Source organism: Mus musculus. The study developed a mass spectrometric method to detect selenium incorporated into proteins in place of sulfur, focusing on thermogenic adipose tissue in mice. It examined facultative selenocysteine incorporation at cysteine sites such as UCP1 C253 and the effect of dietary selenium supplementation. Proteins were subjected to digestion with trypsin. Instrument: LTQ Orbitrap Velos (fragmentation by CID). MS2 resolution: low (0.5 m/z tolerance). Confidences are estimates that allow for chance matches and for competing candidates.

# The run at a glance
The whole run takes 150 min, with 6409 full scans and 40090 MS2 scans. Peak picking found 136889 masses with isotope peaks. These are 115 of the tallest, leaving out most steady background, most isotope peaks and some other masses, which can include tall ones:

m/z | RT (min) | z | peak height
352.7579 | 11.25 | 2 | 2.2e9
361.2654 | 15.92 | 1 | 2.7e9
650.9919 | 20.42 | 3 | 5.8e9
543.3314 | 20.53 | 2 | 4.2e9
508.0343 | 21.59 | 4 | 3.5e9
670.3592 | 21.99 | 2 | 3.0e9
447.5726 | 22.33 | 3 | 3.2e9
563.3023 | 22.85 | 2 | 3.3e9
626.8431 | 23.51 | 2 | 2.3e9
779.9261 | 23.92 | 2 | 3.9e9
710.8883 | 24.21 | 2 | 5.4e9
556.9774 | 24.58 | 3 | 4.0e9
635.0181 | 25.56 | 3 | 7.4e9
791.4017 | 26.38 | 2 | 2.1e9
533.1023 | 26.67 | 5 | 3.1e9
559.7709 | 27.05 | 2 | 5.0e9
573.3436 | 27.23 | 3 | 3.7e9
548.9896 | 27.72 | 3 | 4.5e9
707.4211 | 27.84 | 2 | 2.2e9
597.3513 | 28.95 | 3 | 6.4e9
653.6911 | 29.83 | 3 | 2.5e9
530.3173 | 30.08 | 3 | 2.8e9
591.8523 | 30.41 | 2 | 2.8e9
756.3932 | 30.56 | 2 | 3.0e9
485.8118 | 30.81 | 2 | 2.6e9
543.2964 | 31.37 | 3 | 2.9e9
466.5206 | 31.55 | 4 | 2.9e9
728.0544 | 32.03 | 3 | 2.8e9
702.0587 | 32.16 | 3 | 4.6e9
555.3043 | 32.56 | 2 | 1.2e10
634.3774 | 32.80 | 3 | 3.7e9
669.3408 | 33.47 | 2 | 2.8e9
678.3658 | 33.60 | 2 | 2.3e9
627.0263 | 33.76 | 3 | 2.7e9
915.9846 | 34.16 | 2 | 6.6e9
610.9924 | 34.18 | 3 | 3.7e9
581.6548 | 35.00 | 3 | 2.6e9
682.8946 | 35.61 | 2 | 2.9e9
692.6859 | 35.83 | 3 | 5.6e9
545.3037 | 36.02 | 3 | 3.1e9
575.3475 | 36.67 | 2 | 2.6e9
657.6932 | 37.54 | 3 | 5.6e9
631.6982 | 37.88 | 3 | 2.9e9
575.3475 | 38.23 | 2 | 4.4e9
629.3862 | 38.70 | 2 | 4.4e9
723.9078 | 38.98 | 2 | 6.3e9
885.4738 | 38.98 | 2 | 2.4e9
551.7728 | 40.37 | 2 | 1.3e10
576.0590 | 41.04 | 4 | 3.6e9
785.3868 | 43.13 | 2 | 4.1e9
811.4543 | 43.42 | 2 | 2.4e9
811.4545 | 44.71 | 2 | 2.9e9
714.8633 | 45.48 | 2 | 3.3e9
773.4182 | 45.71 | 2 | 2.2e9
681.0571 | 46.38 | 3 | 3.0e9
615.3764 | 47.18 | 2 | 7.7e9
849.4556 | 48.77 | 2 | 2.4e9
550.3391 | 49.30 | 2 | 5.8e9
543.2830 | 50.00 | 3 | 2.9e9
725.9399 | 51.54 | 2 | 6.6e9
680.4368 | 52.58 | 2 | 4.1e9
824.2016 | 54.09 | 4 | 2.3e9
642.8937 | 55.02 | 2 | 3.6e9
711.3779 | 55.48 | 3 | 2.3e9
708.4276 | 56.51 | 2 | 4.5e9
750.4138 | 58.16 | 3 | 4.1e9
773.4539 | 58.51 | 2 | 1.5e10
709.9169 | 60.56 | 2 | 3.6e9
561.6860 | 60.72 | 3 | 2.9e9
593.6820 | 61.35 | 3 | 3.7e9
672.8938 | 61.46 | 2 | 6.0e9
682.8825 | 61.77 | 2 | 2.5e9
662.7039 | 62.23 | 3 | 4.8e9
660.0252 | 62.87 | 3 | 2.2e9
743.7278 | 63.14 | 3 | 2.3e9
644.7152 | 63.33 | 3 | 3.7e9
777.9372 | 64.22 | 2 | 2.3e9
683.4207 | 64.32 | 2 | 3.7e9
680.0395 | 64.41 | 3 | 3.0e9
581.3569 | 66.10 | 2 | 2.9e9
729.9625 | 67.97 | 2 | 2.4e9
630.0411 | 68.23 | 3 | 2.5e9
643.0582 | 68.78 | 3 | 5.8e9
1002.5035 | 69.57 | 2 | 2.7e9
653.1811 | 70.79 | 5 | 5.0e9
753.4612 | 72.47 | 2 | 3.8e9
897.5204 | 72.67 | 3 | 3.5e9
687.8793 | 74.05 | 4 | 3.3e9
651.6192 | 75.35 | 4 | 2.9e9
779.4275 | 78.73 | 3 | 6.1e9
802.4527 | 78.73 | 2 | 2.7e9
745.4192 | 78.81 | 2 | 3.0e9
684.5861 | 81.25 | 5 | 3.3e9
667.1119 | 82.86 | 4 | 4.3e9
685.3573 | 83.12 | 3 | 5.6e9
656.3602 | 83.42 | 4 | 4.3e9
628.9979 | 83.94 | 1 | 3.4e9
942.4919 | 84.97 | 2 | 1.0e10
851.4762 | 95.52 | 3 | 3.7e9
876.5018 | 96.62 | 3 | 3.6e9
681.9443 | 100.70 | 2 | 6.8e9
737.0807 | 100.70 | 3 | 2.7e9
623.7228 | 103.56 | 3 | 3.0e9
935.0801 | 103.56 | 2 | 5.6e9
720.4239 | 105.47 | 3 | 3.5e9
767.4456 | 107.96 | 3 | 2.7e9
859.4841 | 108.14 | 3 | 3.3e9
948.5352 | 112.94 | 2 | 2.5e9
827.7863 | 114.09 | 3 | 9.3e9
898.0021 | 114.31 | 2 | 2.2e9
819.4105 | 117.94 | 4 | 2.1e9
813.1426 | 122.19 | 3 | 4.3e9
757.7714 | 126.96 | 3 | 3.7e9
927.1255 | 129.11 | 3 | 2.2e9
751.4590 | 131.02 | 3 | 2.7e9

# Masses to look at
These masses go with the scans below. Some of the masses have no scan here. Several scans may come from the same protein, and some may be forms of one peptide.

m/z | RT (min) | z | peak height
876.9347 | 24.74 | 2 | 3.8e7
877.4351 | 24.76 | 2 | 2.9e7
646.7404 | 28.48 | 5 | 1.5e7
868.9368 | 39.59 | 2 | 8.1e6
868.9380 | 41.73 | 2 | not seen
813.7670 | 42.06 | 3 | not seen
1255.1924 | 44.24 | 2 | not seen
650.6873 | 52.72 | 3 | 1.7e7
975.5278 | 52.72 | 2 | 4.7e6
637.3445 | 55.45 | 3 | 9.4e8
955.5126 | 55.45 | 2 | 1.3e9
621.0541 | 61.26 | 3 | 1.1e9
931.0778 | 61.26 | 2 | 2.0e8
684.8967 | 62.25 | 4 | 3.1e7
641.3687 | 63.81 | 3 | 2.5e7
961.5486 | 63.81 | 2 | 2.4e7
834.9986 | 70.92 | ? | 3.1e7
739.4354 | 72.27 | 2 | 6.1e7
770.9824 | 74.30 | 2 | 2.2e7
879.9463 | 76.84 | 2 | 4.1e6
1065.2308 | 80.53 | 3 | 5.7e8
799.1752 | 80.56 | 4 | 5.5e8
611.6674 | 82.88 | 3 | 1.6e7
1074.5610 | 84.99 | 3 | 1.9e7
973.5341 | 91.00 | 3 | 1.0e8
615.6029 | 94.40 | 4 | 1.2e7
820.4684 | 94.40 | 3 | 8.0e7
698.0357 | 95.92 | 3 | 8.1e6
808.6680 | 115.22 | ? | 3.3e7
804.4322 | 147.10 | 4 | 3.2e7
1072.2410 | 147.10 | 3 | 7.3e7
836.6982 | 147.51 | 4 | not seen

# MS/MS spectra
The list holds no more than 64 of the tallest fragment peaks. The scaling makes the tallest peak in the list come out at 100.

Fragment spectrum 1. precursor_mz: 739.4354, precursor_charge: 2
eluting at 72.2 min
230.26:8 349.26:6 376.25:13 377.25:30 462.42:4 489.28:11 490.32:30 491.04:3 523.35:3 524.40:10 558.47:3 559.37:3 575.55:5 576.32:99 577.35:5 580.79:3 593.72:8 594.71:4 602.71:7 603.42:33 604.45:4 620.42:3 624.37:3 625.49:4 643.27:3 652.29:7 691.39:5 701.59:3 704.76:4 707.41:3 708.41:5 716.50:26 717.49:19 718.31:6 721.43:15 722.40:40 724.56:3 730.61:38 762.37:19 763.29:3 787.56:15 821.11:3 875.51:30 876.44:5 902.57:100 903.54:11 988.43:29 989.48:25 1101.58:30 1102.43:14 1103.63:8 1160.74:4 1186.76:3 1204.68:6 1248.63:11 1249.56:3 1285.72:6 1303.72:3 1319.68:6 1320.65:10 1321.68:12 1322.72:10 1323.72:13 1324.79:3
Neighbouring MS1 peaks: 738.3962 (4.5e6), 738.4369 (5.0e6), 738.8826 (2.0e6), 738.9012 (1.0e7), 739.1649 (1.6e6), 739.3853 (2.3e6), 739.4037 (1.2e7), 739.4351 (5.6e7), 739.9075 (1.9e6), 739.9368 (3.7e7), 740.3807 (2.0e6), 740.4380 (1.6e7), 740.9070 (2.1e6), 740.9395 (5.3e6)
Peak identities:
ion	m/z
y4	489.28
y5	576.32
y6	691.39
y7	762.37
y8	875.51
y9	988.43
y10	1101.58
b1	377.25
b2	490.32
b3	603.42
b4	716.50
b5	787.56
b6	902.57
b8	1103.63
b9	1204.68
b10	1303.72
y5-17	559.37
b9-18	1186.76
b10-18	1285.72
a1	349.26
a2	462.42
a3	575.55
parent-18^2	730.61
y5+i	577.35
b3+i	604.45
y7+i	763.29
y8+i	876.44
b6+i	903.54
y10+i	1102.43
Putative IDs:
1) [TMT6plex]-FLLLADSNTVR	99%
Source protein: AMSH-like protease (Stambpl1, Q76N33)

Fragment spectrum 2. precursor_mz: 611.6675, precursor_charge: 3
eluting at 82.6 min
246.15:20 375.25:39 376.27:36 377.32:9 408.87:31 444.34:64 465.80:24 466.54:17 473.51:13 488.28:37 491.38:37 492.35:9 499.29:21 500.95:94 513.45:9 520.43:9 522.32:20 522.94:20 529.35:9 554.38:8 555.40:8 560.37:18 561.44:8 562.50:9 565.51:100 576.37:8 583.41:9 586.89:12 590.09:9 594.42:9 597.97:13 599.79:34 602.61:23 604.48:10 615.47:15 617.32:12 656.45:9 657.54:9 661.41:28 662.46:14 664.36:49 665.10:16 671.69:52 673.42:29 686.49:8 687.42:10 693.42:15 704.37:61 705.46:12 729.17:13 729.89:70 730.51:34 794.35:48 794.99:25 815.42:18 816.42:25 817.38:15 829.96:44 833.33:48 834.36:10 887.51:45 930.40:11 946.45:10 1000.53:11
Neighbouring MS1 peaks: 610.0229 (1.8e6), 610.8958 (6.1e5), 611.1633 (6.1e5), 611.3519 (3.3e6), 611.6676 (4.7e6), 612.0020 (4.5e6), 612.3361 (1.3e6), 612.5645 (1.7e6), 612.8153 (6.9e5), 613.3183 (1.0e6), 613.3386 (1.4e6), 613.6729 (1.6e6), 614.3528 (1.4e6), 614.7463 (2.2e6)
Peak identities:
ion	m/z
y2	246.15
y3	375.25
y4	488.28
y5	617.32
y6	704.37
y7	833.33
y8	946.45
b3	529.35
b5	687.42
b6	816.42
b7	887.51
b7^2	444.34
b8^2	500.95
b9^2	565.51
b11^2	673.42
b12^2	729.89
b13^2	794.35
b14^2	829.96
b10-18^2	599.79
b11-18^2	664.36
b8 or y9-17	1000.53
y6+i	705.46
b6+i	817.38
y7+i	834.36
Putative IDs:
1) [TMT6plex]-LSVSAEALESELEAR	99%
Source protein: Leucine-rich repeat-containing protein 58 (Lrrc58, Q3UGP9)

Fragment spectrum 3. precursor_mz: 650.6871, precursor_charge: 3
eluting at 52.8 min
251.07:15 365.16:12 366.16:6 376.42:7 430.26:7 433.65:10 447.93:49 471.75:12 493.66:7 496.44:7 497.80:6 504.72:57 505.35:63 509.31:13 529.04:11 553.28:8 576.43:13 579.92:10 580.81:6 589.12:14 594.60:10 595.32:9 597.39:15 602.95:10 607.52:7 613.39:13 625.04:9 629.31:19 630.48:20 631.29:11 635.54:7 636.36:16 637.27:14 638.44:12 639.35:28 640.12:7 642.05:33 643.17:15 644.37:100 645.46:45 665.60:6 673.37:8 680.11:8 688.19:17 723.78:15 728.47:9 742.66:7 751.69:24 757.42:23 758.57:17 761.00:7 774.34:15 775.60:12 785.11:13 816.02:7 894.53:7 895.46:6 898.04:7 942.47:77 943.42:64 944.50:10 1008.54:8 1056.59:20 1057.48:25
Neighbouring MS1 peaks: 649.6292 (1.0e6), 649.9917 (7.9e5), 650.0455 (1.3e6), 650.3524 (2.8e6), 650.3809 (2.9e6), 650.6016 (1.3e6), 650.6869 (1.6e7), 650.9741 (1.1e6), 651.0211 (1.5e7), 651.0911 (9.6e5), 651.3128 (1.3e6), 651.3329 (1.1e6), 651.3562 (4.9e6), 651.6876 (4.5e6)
Peak identities:
ion	m/z
y4	430.26
y6	673.37
y7	774.34
y9	942.47
y9^2	471.75
y10	1056.59
y10^2	529.04
y11^2	597.39
b3	644.37
b4	757.42
b5	894.53
b5^2	447.93
b6	1008.54
b6^2	504.72
b7^2	553.28
b9^2	639.35
b11^2	761.00
b8-18^2	579.92
b9-18^2	630.48
b3+i	645.46
Putative IDs:
1) [TMT6plex]-WIDIHNPATNEVVGR	99%
Source protein: Methylmalonate-semialdehyde/malonate-semialdehyde dehydrogenase [acylating], mitochondrial (Aldh6a1, Q9EQ20)

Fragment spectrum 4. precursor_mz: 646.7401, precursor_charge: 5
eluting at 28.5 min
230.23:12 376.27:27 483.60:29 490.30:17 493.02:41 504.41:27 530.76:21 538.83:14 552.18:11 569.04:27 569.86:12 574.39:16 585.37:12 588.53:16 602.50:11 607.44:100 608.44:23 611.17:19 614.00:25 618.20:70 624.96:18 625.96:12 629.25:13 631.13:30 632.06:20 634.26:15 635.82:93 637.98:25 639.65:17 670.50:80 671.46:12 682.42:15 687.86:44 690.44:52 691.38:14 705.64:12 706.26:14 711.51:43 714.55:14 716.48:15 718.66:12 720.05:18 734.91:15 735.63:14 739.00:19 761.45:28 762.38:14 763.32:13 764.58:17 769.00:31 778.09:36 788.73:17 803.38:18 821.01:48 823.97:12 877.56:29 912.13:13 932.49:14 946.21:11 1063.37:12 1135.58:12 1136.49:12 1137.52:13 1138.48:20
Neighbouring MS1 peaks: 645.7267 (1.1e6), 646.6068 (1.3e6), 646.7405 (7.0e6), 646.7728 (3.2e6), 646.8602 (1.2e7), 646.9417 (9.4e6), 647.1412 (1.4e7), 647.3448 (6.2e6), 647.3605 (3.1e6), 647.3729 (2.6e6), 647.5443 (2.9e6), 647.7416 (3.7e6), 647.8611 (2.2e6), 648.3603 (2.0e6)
Peak identities:
ion	m/z
y1	376.27
y2	504.41
y3	690.44
y4	761.45
y12^2	821.01
y13^2	877.56
y14^2	946.21
b7^2	670.50
b8^2	739.00
b11^3	607.44
b13^3	687.86
b14^3	711.51
b16^3	778.09
y8^2 or y13^3	585.37
y3+i	691.38
y4+i	762.38
Putative IDs:
1) [TMT6plex]-HK[TMT6plex]EENNEHLDDLQAAEHAWQK[TMT6plex]	99%
Source protein: Ubiquitin carboxyl-terminal hydrolase 8 (Usp8, Q80U87)

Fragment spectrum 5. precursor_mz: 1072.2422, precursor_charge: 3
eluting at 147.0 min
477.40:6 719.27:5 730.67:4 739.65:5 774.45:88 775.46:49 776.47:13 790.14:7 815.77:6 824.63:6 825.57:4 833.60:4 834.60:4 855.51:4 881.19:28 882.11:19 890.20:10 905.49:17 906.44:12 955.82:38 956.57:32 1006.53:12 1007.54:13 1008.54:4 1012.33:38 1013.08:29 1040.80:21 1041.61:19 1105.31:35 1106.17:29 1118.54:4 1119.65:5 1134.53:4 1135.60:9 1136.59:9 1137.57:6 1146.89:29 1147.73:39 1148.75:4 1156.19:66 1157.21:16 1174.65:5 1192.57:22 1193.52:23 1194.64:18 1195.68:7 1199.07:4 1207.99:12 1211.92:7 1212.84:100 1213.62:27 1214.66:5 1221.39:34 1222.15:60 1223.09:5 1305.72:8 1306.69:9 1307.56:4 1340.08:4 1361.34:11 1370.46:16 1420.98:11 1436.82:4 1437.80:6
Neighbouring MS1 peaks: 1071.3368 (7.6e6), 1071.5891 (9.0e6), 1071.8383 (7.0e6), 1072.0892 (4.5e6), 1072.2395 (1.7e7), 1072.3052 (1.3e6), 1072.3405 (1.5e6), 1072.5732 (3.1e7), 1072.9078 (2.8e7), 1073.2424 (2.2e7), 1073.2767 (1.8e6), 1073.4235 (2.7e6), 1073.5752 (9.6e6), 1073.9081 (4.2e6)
Peak identities:
ion	m/z
y2	477.40
y5	774.45
y6	905.49
y7	1006.53
y8	1135.60
y9	1192.57
y10	1305.72
y11	1436.82
b6	855.51
b11^2	739.65
b12^2	790.14
b13^2	833.60
b14^2	890.20
b15^2	955.82
b16^2	1012.33
b17^2	1040.80
b18^2	1105.31
b20^2	1221.39
y8-17	1118.54
y9-18	1174.65
b14-18^2	881.19
y6+i	906.44
Putative IDs:
1) [TMT6plex]-GLQVVEHAC[Nethylmaleimide]SVTSLMLGETMPSITK[TMT6plex]	99%
Source protein: Methylmalonate-semialdehyde/malonate-semialdehyde dehydrogenase [acylating], mitochondrial (Aldh6a1, Q9EQ20)

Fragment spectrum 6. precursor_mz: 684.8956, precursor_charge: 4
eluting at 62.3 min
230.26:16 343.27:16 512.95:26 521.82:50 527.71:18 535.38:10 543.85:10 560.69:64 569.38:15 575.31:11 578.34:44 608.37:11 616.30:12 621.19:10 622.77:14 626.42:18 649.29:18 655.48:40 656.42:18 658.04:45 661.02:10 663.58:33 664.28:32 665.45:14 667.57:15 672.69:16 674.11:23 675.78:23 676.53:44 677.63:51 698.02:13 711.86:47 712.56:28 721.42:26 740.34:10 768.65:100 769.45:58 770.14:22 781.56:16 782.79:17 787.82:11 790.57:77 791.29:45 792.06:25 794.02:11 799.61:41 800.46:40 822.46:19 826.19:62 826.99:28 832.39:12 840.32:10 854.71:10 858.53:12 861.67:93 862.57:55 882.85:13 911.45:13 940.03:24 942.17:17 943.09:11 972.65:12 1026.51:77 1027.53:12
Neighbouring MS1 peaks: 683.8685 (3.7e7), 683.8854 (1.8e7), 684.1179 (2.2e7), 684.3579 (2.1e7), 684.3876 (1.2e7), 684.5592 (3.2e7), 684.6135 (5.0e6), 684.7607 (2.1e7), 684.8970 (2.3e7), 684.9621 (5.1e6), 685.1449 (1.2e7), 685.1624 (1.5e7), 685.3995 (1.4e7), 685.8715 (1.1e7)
Peak identities:
ion	m/z
y5	664.28
y6	721.42
y7	858.53
y8	972.65
y9^2	543.85
y11^2	658.04
y14^2	791.29
b5	832.39
b7^2	521.82
b8^2	578.34
b10^2	655.48
b11^2	711.86
b13^2	826.19
b15^2	940.03
a3	608.37
y5+i	665.45
Putative IDs:
1) [TMT6plex]-HRIPVPILPGLPMNNHGNYIVR	99%
Source protein: Electron transfer flavoprotein-ubiquinone oxidoreductase, mitochondrial (Etfdh, Q921G7)

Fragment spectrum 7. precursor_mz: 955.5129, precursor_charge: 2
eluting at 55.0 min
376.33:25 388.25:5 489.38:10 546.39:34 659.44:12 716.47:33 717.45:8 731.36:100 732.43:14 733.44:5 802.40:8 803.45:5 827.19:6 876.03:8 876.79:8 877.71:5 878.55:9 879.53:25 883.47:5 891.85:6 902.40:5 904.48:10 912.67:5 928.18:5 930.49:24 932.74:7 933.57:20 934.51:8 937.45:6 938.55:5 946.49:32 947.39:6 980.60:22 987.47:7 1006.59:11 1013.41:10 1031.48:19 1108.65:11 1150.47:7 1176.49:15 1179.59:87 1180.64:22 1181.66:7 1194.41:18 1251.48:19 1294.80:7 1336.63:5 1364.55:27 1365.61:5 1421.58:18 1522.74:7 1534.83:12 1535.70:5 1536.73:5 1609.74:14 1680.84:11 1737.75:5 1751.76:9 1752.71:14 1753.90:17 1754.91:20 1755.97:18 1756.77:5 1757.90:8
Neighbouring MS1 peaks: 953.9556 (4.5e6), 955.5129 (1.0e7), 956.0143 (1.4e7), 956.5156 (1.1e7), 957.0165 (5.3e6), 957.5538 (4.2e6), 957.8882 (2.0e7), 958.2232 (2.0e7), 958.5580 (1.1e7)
Peak identities:
ion	m/z
y1	376.33
y2	489.38
y3	546.39
y4	659.44
y5	716.47
y6	879.53
y7	980.60
y8	1108.65
y9	1179.59
y10	1294.80
y11	1522.74
y12	1609.74
b2	388.25
b4	731.36
b5	802.40
b6	930.49
b7	1031.48
b8	1194.41
b9	1251.48
b10	1364.55
b11	1421.58
b12	1534.83
b7-18	1013.41
b8-18	1176.49
a6	902.40
a10	1336.63
parent-18^2	946.49
y5+i	717.45
b4+i	732.43
b5+i	803.45
y9+i	1180.64
b10+i	1365.61
b12+i	1535.70
Putative IDs:
1) [TMT6plex]-ASC[Nethylmaleimide]DAQTYGIGLK[TMT6plex]	99%
Source protein: Electron transfer flavoprotein-ubiquinone oxidoreductase, mitochondrial (Etfdh, Q921G7)

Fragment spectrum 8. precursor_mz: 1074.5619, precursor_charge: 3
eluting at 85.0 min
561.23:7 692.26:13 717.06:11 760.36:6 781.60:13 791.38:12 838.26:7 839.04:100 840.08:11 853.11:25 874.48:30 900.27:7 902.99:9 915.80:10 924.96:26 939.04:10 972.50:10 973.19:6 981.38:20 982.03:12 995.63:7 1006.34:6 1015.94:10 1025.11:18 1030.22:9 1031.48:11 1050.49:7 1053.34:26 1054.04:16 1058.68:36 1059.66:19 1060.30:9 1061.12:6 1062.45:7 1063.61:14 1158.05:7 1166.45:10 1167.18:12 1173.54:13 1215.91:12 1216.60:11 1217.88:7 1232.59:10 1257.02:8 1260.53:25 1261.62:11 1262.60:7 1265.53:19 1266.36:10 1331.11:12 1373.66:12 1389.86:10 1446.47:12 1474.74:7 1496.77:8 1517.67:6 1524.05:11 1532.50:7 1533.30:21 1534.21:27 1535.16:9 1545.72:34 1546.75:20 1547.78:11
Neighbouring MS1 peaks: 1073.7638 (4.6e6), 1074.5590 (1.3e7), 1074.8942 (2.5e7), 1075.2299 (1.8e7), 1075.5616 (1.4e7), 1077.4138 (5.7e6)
Peak identities:
ion	m/z
y5	561.23
y6	692.26
y7	791.38
y10	1058.68
y11	1173.54
y12	1260.53
y13	1373.66
y14	1474.74
y15	1545.72
y23^2	1389.86
y24^2	1446.47
b5	760.36
b8^2	717.06
b9^2	781.60
b10^2	839.04
b11^2	874.48
b12^2	924.96
b13^2	981.38
b14^2	1025.11
b17^2	1166.45
b18^2	1216.60
b19^2	1265.53
b20^2	1331.11
b13-18^2	972.50
y10+i	1059.66
y12+i	1261.62
y15+i	1546.75
Putative IDs:
1) [TMT6plex]-TITSQWK[TMT6plex]EEDATLSS[Formyl]PAVVMPTMGR	85%
2) anything else	15%
Source protein: Methylmalonate-semialdehyde/malonate-semialdehyde dehydrogenase [acylating], mitochondrial (Aldh6a1, Q9EQ20)

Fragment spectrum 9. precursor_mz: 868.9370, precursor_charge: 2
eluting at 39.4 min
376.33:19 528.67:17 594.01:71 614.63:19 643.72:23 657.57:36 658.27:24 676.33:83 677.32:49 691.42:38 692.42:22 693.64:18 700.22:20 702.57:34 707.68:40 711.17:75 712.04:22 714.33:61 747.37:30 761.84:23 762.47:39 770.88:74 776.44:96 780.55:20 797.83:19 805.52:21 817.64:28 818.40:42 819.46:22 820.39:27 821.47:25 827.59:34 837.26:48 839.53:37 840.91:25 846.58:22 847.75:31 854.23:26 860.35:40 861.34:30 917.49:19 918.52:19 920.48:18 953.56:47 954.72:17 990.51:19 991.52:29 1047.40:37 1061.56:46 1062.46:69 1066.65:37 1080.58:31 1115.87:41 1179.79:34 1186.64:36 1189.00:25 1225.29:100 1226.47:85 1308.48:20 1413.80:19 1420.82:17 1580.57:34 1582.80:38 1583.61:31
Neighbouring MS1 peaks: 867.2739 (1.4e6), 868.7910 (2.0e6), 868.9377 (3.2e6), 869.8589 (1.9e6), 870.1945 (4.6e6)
Peak identities:
ion	m/z
y1	376.33
y3	691.42
y4	820.39
y6	990.51
y7	1061.56
b4	676.33
b5	747.37
b6	818.40
b7	917.49
b4-18	658.27
parent-18^2	860.35
y3+i	692.42
b6+i	819.46
Putative IDs:
1) [TMT6plex]-AEMDAAVESC[Nethylmaleimide]K[TMT6plex]	90%
Source protein: Methylmalonate-semialdehyde/malonate-semialdehyde dehydrogenase [acylating], mitochondrial (Aldh6a1, Q9EQ20)

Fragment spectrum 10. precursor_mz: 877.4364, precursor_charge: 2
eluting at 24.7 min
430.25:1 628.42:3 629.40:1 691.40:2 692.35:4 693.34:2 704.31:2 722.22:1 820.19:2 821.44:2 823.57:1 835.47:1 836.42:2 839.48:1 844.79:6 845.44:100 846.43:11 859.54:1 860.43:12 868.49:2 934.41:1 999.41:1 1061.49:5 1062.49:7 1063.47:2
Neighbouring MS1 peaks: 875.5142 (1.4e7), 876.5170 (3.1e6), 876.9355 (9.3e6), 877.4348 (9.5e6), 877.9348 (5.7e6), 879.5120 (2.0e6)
Peak identities:
ion	m/z
y3	691.40
y7	1061.49
b2	430.25
b4	692.35
b8	1062.49
b4+i	693.34
b8+i	1063.47
Putative IDs:
1) [TMT6plex]-AEM[Oxidation]DAAVESC[Nethylmaleimide]K[TMT6plex] selected as M+1	70%
2) anything else	30%
Source protein: Methylmalonate-semialdehyde/malonate-semialdehyde dehydrogenase [acylating], mitochondrial (Aldh6a1, Q9EQ20), if the peptide is right

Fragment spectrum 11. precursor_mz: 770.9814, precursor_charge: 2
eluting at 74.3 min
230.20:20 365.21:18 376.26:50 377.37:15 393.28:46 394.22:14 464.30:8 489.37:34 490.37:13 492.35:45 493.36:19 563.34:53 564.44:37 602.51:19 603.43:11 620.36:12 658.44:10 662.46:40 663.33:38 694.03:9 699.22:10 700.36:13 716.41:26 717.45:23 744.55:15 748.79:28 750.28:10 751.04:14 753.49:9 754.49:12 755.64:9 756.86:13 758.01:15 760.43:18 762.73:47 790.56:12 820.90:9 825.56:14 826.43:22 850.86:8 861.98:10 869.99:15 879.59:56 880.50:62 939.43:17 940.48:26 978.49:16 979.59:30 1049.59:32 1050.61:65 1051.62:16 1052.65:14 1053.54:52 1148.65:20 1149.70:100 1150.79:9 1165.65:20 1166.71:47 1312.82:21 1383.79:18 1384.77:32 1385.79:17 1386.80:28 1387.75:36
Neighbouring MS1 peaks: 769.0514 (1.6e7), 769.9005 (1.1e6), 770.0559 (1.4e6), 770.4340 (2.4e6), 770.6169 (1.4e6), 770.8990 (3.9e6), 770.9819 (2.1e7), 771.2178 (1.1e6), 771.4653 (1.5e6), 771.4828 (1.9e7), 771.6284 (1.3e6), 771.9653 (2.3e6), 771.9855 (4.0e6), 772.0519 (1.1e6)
Peak identities:
ion	m/z
y1	376.26
y2	489.37
y3	602.51
y4	716.41
y5	879.59
y6	978.49
y7	1049.59
b1	393.28
b2	492.35
b3	563.34
b4	662.46
b5	825.56
b6	939.43
b7	1052.65
b8	1165.65
a1	365.21
a2	464.30
y8 or b8-17	1148.65
y1+i	377.37
b1+i	394.22
y2+i	490.37
b2+i	493.36
Putative IDs:
1) [TMT6plex]-YVAVYNLIK[TMT6plex]	99%
Source protein: Ubiquitin carboxyl-terminal hydrolase 8 (Usp8, Q80U87)

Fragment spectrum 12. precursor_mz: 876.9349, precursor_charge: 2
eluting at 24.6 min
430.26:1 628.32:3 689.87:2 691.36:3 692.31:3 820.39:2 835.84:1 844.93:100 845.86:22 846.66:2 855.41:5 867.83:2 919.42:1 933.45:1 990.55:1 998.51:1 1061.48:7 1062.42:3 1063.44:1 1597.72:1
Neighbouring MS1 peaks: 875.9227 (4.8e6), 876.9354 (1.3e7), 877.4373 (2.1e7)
Against scan 9, the neutral mass is about 16.00 Da heavier. Shared peaks include that scan's y3, y4, y6 and y7. Moved by the same mass: that scan's b4 to 692.31, b7 to 933.45.
Peak identities:
ion	m/z
y3	691.36
y4	820.39
y6	990.55
y7	1061.48
b2	430.26
b4	692.31
b7	933.45
Putative IDs:
1) [TMT6plex]-AEM[Oxidation]DAAVESC[Nethylmaleimide]K[TMT6plex]	90%
Source protein: Methylmalonate-semialdehyde/malonate-semialdehyde dehydrogenase [acylating], mitochondrial (Aldh6a1, Q9EQ20)

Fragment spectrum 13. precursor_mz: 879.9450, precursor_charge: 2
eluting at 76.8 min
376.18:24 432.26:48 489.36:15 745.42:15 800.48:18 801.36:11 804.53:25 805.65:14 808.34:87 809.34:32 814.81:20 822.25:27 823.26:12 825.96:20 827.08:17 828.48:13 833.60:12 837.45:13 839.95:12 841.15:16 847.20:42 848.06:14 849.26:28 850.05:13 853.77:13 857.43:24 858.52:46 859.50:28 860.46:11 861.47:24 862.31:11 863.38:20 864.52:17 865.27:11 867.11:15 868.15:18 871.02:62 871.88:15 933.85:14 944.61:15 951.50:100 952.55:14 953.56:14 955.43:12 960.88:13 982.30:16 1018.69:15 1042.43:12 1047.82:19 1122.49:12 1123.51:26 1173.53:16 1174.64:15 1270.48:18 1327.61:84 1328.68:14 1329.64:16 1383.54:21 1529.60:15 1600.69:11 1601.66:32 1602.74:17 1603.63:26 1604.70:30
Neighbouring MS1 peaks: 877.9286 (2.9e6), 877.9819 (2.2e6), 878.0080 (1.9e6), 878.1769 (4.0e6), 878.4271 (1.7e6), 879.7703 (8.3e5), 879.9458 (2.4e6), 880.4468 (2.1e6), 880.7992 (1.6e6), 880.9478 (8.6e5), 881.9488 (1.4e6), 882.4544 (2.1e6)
Peak identities:
ion	m/z
y1	376.18
y2	489.36
y4	804.53
y5	951.50
y7	1123.51
y9	1327.61
b2	432.26
b6	808.34
b7	955.43
b8	1042.43
b9	1270.48
b10	1383.54
parent-18^2	871.02
y4+i	805.65
b6+i	809.34
y5+i	952.55
y9+i	1328.68
Putative IDs:
1) [TMT6plex]-SDGFGDFSC[Nethylmaleimide]LK[TMT6plex]	99%
Source protein: Transcriptional repressor NF-X1 (Nfx1, B1AY10)

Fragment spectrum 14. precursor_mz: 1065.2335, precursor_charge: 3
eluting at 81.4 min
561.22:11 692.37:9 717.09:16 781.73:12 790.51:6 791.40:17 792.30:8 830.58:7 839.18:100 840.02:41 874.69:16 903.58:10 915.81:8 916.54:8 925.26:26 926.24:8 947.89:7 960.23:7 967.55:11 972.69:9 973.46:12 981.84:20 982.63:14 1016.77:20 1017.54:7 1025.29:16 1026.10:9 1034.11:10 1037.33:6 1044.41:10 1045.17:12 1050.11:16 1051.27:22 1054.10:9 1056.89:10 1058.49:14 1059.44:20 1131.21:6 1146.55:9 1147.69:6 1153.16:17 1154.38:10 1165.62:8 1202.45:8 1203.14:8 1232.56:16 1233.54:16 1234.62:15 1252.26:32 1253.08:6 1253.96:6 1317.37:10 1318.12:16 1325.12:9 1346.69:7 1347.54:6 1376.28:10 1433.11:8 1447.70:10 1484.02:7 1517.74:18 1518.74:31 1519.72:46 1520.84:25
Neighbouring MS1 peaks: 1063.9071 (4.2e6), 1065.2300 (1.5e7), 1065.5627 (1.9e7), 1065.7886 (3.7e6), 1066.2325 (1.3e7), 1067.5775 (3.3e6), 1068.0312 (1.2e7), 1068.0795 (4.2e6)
Compared with scan 8, this peptide measures about 27.99 Da lighter. Shared peaks include scan 8's b11^2, b12^2, b13^2, b14^2, y5, y6, y7 and y10. Moved by the same mass, divided by the ion's charge: scan 8's b18^2 to 1202.45, b20^2 to 1317.37, y12 to 1232.56, y15 to 1517.74.
Peak identities:
ion	m/z
y5	561.22
y6	692.37
y7	791.40
y10	1058.49
y12	1232.56
y15	1517.74
y22^2	1325.12
b8^2	717.09
b9^2	781.73
b10^2	839.18
b11^2	874.69
b12^2	925.26
b13^2	981.84
b14^2	1025.29
b18^2	1202.45
b20^2	1317.37
b13-18^2	972.69
y7+i	792.30
y12+i	1233.54
Putative IDs:
1) [TMT6plex]-TITSQWK[TMT6plex]EEDATLSSPAVVMPTMGR	99%
Source protein: Methylmalonate-semialdehyde/malonate-semialdehyde dehydrogenase [acylating], mitochondrial (Aldh6a1, Q9EQ20)

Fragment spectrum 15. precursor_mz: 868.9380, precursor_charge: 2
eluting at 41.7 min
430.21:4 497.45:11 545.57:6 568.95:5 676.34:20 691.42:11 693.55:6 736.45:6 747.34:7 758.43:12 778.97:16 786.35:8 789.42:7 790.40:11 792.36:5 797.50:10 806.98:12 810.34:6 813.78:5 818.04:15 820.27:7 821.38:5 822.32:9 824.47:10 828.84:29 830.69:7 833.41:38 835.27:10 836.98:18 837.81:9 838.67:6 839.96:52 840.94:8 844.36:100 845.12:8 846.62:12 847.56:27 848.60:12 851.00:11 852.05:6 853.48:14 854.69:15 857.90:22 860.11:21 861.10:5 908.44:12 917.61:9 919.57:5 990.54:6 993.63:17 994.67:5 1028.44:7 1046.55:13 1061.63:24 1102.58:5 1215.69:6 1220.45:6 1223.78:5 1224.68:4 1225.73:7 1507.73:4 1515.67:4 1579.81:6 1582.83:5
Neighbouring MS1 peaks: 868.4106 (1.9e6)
The same precursor as scan 9, but 2 min later. The peaks in common include scan 9's b4, b5, b7, y3, y6 and y7.
Peak identities:
ion	m/z
y3	691.42
y5	919.57
y6	990.54
y7	1061.63
b2	430.21
b4	676.34
b5	747.34
b7	917.61
b8	1046.55
b8-18	1028.44
a6	790.40
parent-18^2	860.11
Putative IDs:
1) [TMT6plex]-AEMDAAVESC[Nethylmaleimide]K[TMT6plex]	90%
Source protein: Methylmalonate-semialdehyde/malonate-semialdehyde dehydrogenase [acylating], mitochondrial (Aldh6a1, Q9EQ20)

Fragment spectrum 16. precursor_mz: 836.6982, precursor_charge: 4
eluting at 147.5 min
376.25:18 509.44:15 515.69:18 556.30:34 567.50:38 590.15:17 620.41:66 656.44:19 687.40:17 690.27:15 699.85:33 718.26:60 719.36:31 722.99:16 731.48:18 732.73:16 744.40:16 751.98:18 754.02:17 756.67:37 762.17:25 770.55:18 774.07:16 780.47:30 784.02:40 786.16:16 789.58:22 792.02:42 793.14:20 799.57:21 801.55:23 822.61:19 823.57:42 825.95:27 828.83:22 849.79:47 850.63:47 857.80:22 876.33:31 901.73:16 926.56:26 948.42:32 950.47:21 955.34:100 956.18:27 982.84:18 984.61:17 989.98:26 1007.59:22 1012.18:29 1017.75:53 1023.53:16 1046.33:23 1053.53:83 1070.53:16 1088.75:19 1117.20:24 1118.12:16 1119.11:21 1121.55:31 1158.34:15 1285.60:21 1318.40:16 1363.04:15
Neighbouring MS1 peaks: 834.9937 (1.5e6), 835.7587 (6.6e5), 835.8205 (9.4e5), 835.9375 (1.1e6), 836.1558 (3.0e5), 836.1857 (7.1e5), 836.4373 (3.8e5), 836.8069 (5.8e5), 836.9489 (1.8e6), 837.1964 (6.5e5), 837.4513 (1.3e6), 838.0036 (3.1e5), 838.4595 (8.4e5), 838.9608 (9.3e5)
Peak identities:
ion	m/z
y5	567.50
y7	801.55
y11^2	620.41
y15^2	823.57
y21^2	1121.55
b14^2	849.79
b16^2	955.34
b18^2	1053.53
b20^2	1158.34
Putative IDs:
1) [TMT6plex]-YAHMVDVGQVGVNVPIPVPLPMFSFTGSR	90%
Source protein: Methylmalonate-semialdehyde/malonate-semialdehyde dehydrogenase [acylating], mitochondrial (Aldh6a1, Q9EQ20)

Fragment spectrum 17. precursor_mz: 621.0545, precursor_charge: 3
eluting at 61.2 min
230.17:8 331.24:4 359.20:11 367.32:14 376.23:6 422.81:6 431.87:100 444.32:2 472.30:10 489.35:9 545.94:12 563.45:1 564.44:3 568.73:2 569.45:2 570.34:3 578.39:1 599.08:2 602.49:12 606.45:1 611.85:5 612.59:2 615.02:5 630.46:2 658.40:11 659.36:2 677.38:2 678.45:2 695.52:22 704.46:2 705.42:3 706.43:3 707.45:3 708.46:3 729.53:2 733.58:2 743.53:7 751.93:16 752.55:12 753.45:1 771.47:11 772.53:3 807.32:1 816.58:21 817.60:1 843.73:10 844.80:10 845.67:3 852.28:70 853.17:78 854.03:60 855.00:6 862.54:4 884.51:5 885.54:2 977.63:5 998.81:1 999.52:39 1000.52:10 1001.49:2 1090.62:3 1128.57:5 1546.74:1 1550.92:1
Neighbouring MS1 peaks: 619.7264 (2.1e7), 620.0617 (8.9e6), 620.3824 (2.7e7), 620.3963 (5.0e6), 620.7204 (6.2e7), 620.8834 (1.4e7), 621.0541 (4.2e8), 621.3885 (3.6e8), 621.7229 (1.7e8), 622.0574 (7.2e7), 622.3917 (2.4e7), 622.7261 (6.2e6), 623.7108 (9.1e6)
Peak identities:
ion	m/z
y1	376.23
y2	733.58
y2^2	367.32
y3	862.54
y3^2	431.87
y4	977.63
y4^2	489.35
y5	1090.62
y5^2	545.94
y6^2	602.49
y7^2	695.52
y8^2	751.93
b1	359.20
b2	472.30
b3	658.40
b4	771.47
b5	884.51
b6	999.52
b7	1128.57
a1	331.24
a2	444.32
parent-18^3	615.02
b3+i	659.36
b4+i	772.53
b5+i	885.54
b6+i	1000.52
Putative IDs:
1) [TMT6plex]-ELWIIDEK[TMT6plex]K[TMT6plex]	99%
Source protein: Electron transfer flavoprotein-ubiquinone oxidoreductase, mitochondrial (Etfdh, Q921G7)

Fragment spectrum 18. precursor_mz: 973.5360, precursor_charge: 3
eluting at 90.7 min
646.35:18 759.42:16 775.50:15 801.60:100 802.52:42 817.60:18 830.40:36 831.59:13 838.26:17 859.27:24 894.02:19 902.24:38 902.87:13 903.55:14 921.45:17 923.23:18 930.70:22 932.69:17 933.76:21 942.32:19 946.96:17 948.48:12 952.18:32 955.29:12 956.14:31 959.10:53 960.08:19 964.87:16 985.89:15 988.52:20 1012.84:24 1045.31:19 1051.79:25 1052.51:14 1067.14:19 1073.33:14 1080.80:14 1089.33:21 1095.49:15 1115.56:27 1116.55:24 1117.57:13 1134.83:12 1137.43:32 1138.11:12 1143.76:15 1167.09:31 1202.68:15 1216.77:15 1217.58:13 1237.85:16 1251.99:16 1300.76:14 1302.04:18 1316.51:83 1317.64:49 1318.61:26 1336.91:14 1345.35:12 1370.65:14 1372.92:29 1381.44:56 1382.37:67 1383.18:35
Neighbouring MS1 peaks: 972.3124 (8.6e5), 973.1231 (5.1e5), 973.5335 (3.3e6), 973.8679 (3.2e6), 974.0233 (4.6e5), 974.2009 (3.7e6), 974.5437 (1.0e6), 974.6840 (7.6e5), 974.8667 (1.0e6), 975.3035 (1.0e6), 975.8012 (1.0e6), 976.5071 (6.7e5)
Peak identities:
ion	m/z
y7	817.60
y12^2	801.60
y13^2	859.27
y15^2	959.10
y17^2	1045.31
y18^2	1080.80
y19^2	1137.43
y22^2	1302.04
b4	646.35
b5	759.42
b6	830.40
b9	1115.56
b10	1202.68
b12^2	838.26
b13^2	902.24
b14^2	930.70
b16^2	1051.79
b18^2	1167.09
b21^2	1316.51
b22^2	1372.92
b6+i	831.59
Putative IDs:
1) [TMT6plex]-SEAELATALSDK[TMT6plex]QGLETEVAELR	99%
Source protein: Lamin-B2 (Lmnb2, P21619)

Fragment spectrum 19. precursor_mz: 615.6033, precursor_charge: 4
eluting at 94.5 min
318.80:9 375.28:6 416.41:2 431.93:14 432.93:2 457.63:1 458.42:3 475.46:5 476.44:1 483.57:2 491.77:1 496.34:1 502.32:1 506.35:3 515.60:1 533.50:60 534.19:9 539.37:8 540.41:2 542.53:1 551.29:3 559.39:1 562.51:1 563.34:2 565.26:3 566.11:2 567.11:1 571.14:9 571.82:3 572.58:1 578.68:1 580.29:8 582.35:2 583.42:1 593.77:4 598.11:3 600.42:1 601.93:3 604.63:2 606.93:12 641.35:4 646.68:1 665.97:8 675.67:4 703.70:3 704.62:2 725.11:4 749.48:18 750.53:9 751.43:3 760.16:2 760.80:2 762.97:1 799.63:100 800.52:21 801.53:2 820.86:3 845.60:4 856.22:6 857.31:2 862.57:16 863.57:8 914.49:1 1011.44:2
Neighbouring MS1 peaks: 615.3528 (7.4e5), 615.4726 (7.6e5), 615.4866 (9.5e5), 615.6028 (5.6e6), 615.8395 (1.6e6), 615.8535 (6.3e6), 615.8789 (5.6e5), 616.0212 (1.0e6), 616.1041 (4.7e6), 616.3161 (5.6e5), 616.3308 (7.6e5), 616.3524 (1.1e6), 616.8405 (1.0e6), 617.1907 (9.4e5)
Peak identities:
ion	m/z
y11^2	665.97
y14^2	799.63
y14^3	533.50
y15^2	856.22
y15^3	571.14
b3	539.37
b4^2	318.80
b5	749.48
b6	862.57
b6^2	431.93
b3+i	540.41
b5+i	750.53
b6+i	863.57
Putative IDs:
1) [TMT6plex]-IPVPILPGLPM[Oxidation]NNHGNYIVR	90%
Source protein: Electron transfer flavoprotein-ubiquinone oxidoreductase, mitochondrial (Etfdh, Q921G7)

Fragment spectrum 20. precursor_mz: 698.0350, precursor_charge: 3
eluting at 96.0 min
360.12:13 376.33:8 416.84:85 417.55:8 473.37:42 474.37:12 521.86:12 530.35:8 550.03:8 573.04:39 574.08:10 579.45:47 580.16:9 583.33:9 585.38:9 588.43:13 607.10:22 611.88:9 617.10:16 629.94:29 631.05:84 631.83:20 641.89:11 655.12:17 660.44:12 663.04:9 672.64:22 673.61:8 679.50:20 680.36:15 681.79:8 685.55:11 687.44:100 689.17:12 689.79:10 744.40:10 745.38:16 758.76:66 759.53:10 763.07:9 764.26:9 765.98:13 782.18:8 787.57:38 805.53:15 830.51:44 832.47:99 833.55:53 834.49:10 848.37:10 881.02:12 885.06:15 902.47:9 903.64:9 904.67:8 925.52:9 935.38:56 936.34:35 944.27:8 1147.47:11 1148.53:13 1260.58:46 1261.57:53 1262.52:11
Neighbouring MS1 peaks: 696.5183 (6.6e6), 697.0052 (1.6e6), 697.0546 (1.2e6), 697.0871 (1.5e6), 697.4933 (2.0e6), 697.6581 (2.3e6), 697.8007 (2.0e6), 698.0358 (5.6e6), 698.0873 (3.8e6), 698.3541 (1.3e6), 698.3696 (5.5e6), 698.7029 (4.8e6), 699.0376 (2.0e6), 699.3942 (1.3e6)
Peak identities:
ion	m/z
y1	376.33
y3	588.43
y5	832.47
y5^2	416.84
y8^2	579.45
b5	935.38
b7	1147.47
b8	1260.58
b8^2	631.05
y2 or y6^2	473.37
y10^2 or b9^2	679.50
y5+i	833.55
b5+i	936.34
Putative IDs:
1) [TMT6plex]-YC[Nethylmaleimide]NSLPDIPFDPK[TMT6plex]	99%
Source protein: RNA polymerase II-associated factor 1 homolog (Paf1, Q8K2T8)

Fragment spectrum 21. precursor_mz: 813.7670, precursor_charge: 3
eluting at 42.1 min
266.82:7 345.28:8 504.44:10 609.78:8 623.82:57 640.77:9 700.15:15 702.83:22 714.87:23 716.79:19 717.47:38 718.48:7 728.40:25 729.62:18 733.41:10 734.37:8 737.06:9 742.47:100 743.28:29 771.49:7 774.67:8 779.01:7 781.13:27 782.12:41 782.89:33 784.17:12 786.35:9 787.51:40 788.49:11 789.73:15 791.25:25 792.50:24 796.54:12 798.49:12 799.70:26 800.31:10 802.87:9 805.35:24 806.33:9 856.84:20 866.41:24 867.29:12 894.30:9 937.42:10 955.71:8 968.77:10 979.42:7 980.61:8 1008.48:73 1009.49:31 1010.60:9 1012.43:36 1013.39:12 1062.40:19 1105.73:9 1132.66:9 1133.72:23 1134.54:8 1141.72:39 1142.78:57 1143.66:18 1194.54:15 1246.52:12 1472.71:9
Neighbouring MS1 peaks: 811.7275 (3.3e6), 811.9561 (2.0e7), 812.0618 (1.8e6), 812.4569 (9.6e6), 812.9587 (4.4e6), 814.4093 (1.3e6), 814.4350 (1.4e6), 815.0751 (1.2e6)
Peak identities:
ion	m/z
y2^2	266.82
y11^2	787.51
y14^2	937.42
y15^2	980.61
b6	866.41
b7	979.42
b10^2	640.77
b5-18	733.41
y16^2 or b8-18	1062.40
b6+i	867.29
Putative IDs:
1) [TMT6plex]-SYSSPDITQALQEEEK[TMT6plex]R	90%
Source protein: Ubiquitin carboxyl-terminal hydrolase 8 (Usp8, Q80U87)

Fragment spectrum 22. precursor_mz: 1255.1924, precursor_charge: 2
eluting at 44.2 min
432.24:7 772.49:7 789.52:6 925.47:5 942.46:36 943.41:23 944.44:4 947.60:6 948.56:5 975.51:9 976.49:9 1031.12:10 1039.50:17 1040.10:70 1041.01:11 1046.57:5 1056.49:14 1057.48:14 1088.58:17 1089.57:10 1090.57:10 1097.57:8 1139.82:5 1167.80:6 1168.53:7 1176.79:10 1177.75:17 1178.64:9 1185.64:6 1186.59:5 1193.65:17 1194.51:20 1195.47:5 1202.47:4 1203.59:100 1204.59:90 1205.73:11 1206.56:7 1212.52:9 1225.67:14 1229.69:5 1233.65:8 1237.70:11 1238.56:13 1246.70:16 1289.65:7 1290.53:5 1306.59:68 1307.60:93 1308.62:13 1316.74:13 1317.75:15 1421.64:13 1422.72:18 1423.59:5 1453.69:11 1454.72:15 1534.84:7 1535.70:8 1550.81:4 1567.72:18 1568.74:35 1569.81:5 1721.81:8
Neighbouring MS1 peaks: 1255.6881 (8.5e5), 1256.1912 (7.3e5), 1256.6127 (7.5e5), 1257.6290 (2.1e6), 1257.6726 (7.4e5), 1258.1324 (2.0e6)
Compared with scan 3, the neutral mass is about 559.33 Da heavier. Shared peaks include that scan's y9 and y10. Moved by the same mass: that scan's b3 to 1203.59 (b6 here), b4 to 1316.74 (b7 here), b5 to 1453.69 (b8 here), b6 to 1567.72 (b9 here).
Peak identities:
ion	m/z
y9	942.46
y10	1056.49
y11	1193.65
y12	1306.59
y13	1421.64
y14	1534.84
y17^2	1097.57
b2	432.24
b3	789.52
b4	975.51
b5	1088.58
b6	1203.59
b7	1316.74
b8	1453.69
b9	1567.72
y9-17	925.47
y12-17	1289.65
b3-17	772.49
b6-18	1185.64
b9-17	1550.81
a4	947.60
y10-17 or y16^2	1039.50
y9+i	943.41
b5+i	1089.57
b6+i	1204.59
y12-17+i	1290.53
y14+i	1535.70
Putative IDs:
1) [TMT6plex]-SDK[TMT6plex]WIDIHNPATNEVVGR	99%
Source protein: Methylmalonate-semialdehyde/malonate-semialdehyde dehydrogenase [acylating], mitochondrial (Aldh6a1, Q9EQ20)

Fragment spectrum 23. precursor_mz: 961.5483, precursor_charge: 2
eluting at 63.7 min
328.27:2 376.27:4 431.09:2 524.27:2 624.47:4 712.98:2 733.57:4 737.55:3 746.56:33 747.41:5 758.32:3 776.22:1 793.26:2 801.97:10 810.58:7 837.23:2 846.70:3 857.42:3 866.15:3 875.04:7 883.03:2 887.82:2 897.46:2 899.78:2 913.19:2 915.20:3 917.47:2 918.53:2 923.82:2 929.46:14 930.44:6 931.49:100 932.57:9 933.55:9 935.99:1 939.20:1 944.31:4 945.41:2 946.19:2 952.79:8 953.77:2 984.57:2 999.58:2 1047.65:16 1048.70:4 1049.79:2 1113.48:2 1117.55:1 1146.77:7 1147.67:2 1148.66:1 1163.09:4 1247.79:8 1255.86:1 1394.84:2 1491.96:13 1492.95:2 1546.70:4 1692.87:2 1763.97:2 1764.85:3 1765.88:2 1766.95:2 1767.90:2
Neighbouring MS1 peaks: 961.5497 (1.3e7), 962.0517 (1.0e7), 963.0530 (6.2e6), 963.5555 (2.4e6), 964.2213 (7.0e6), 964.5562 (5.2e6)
Peak identities:
ion	m/z
y1	376.27
y2	733.57
y3	846.70
y5	1047.65
y6	1146.77
y7	1247.79
y7^2	624.47
y9	1491.96
y9^2	746.56
y10^2	810.58
y11^2	875.04
b11	1546.70
y9-18^2	737.55
y11-18^2	866.15
b6-18	758.32
b7-18	857.42
y10-18^2 or y10-17^2	801.97
parent-18^2	952.79
y5+i	1048.70
y6+i	1147.67
y9+i	1492.95
Putative IDs:
1) [Acetyl]-MEQPFTVNSLK[TMT6plex]K[TMT6plex]	99%
Source protein: AMSH-like protease (Stambpl1, Q76N33)

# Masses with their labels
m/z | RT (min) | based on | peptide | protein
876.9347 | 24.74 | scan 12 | [TMT6plex]-AEM[Oxidation]DAAVESC[Nethylmaleimide]K[TMT6plex] | Aldh6a1
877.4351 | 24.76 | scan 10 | [TMT6plex]-AEM[Oxidation]DAAVESC[Nethylmaleimide]K[TMT6plex] selected as M+1 (uncertain) | Aldh6a1, if the peptide is right
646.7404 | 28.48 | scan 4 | [TMT6plex]-HK[TMT6plex]EENNEHLDDLQAAEHAWQK[TMT6plex] | Usp8
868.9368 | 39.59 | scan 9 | [TMT6plex]-AEMDAAVESC[Nethylmaleimide]K[TMT6plex] | Aldh6a1
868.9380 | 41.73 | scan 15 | [TMT6plex]-AEMDAAVESC[Nethylmaleimide]K[TMT6plex] | Aldh6a1
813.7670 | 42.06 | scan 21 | [TMT6plex]-SYSSPDITQALQEEEK[TMT6plex]R | Usp8
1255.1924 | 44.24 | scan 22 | [TMT6plex]-SDK[TMT6plex]WIDIHNPATNEVVGR | Aldh6a1
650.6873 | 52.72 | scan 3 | [TMT6plex]-WIDIHNPATNEVVGR | Aldh6a1
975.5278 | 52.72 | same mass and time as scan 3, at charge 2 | [TMT6plex]-WIDIHNPATNEVVGR | Aldh6a1
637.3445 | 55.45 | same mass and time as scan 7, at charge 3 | [TMT6plex]-ASC[Nethylmaleimide]DAQTYGIGLK[TMT6plex] | Etfdh
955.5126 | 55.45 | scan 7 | [TMT6plex]-ASC[Nethylmaleimide]DAQTYGIGLK[TMT6plex] | Etfdh
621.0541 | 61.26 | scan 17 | [TMT6plex]-ELWIIDEK[TMT6plex]K[TMT6plex] | Etfdh
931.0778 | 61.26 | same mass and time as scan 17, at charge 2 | [TMT6plex]-ELWIIDEK[TMT6plex]K[TMT6plex] | Etfdh
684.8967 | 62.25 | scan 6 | [TMT6plex]-HRIPVPILPGLPMNNHGNYIVR | Etfdh
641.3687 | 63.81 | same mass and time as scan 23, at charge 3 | [Acetyl]-MEQPFTVNSLK[TMT6plex]K[TMT6plex] | Stambpl1
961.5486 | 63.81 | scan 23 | [Acetyl]-MEQPFTVNSLK[TMT6plex]K[TMT6plex] | Stambpl1
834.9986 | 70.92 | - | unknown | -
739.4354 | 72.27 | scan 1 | [TMT6plex]-FLLLADSNTVR | Stambpl1
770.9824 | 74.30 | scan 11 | [TMT6plex]-YVAVYNLIK[TMT6plex] | Usp8
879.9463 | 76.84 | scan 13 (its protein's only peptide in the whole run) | [TMT6plex]-SDGFGDFSC[Nethylmaleimide]LK[TMT6plex] | Nfx1 (rests on one peptide)
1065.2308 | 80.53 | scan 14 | [TMT6plex]-TITSQWK[TMT6plex]EEDATLSSPAVVMPTMGR | Aldh6a1
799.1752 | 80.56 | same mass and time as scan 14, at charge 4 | [TMT6plex]-TITSQWK[TMT6plex]EEDATLSSPAVVMPTMGR | Aldh6a1
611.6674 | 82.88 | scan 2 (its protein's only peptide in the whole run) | [TMT6plex]-LSVSAEALESELEAR | Lrrc58 (rests on one peptide)
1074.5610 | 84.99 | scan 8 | [TMT6plex]-TITSQWK[TMT6plex]EEDATLSS[Formyl]PAVVMPTMGR | Aldh6a1
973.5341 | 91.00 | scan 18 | [TMT6plex]-SEAELATALSDK[TMT6plex]QGLETEVAELR | Lmnb2
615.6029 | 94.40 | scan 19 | [TMT6plex]-IPVPILPGLPM[Oxidation]NNHGNYIVR | Etfdh
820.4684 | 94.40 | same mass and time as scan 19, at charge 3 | [TMT6plex]-IPVPILPGLPM[Oxidation]NNHGNYIVR | Etfdh
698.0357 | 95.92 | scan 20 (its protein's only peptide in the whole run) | [TMT6plex]-YC[Nethylmaleimide]NSLPDIPFDPK[TMT6plex] | Paf1 (rests on one peptide)
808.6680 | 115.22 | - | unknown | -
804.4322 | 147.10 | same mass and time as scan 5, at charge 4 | [TMT6plex]-GLQVVEHAC[Nethylmaleimide]SVTSLMLGETMPSITK[TMT6plex] | Aldh6a1
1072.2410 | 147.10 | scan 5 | [TMT6plex]-GLQVVEHAC[Nethylmaleimide]SVTSLMLGETMPSITK[TMT6plex] | Aldh6a1
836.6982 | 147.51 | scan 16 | [TMT6plex]-YAHMVDVGQVGVNVPIPVPLPMFSFTGSR | Aldh6a1

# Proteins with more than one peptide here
- Scans 1 and 23: 2 peptides of AMSH-like protease (Stambpl1, Q76N33). These scans cover residues 1-12 and 279-289 of its 436 residues.
- Scans 3, 5, 8, 9, 12, 14, 15, 16 and 22: 6 peptides of Methylmalonate-semialdehyde/malonate-semialdehyde dehydrogenase [acylating], mitochondrial (Aldh6a1, Q9EQ20). These scans cover residues 53-70, 77-87, 141-165, 460-488 and 511-535 of its 535 residues. Scan 10 may belong here too.
- Scans 4, 11 and 21: 3 peptides of Ubiquitin carboxyl-terminal hydrolase 8 (Usp8, Q80U87). These scans cover residues 66-74, 678-694 and 855-875 of its 1080 residues.
- Scans 6, 7, 17 and 19: 4 peptides of Electron transfer flavoprotein-ubiquinone oxidoreductase, mitochondrial (Etfdh, Q921G7). These scans cover residues 153-174 and 263-284 of its 616 residues.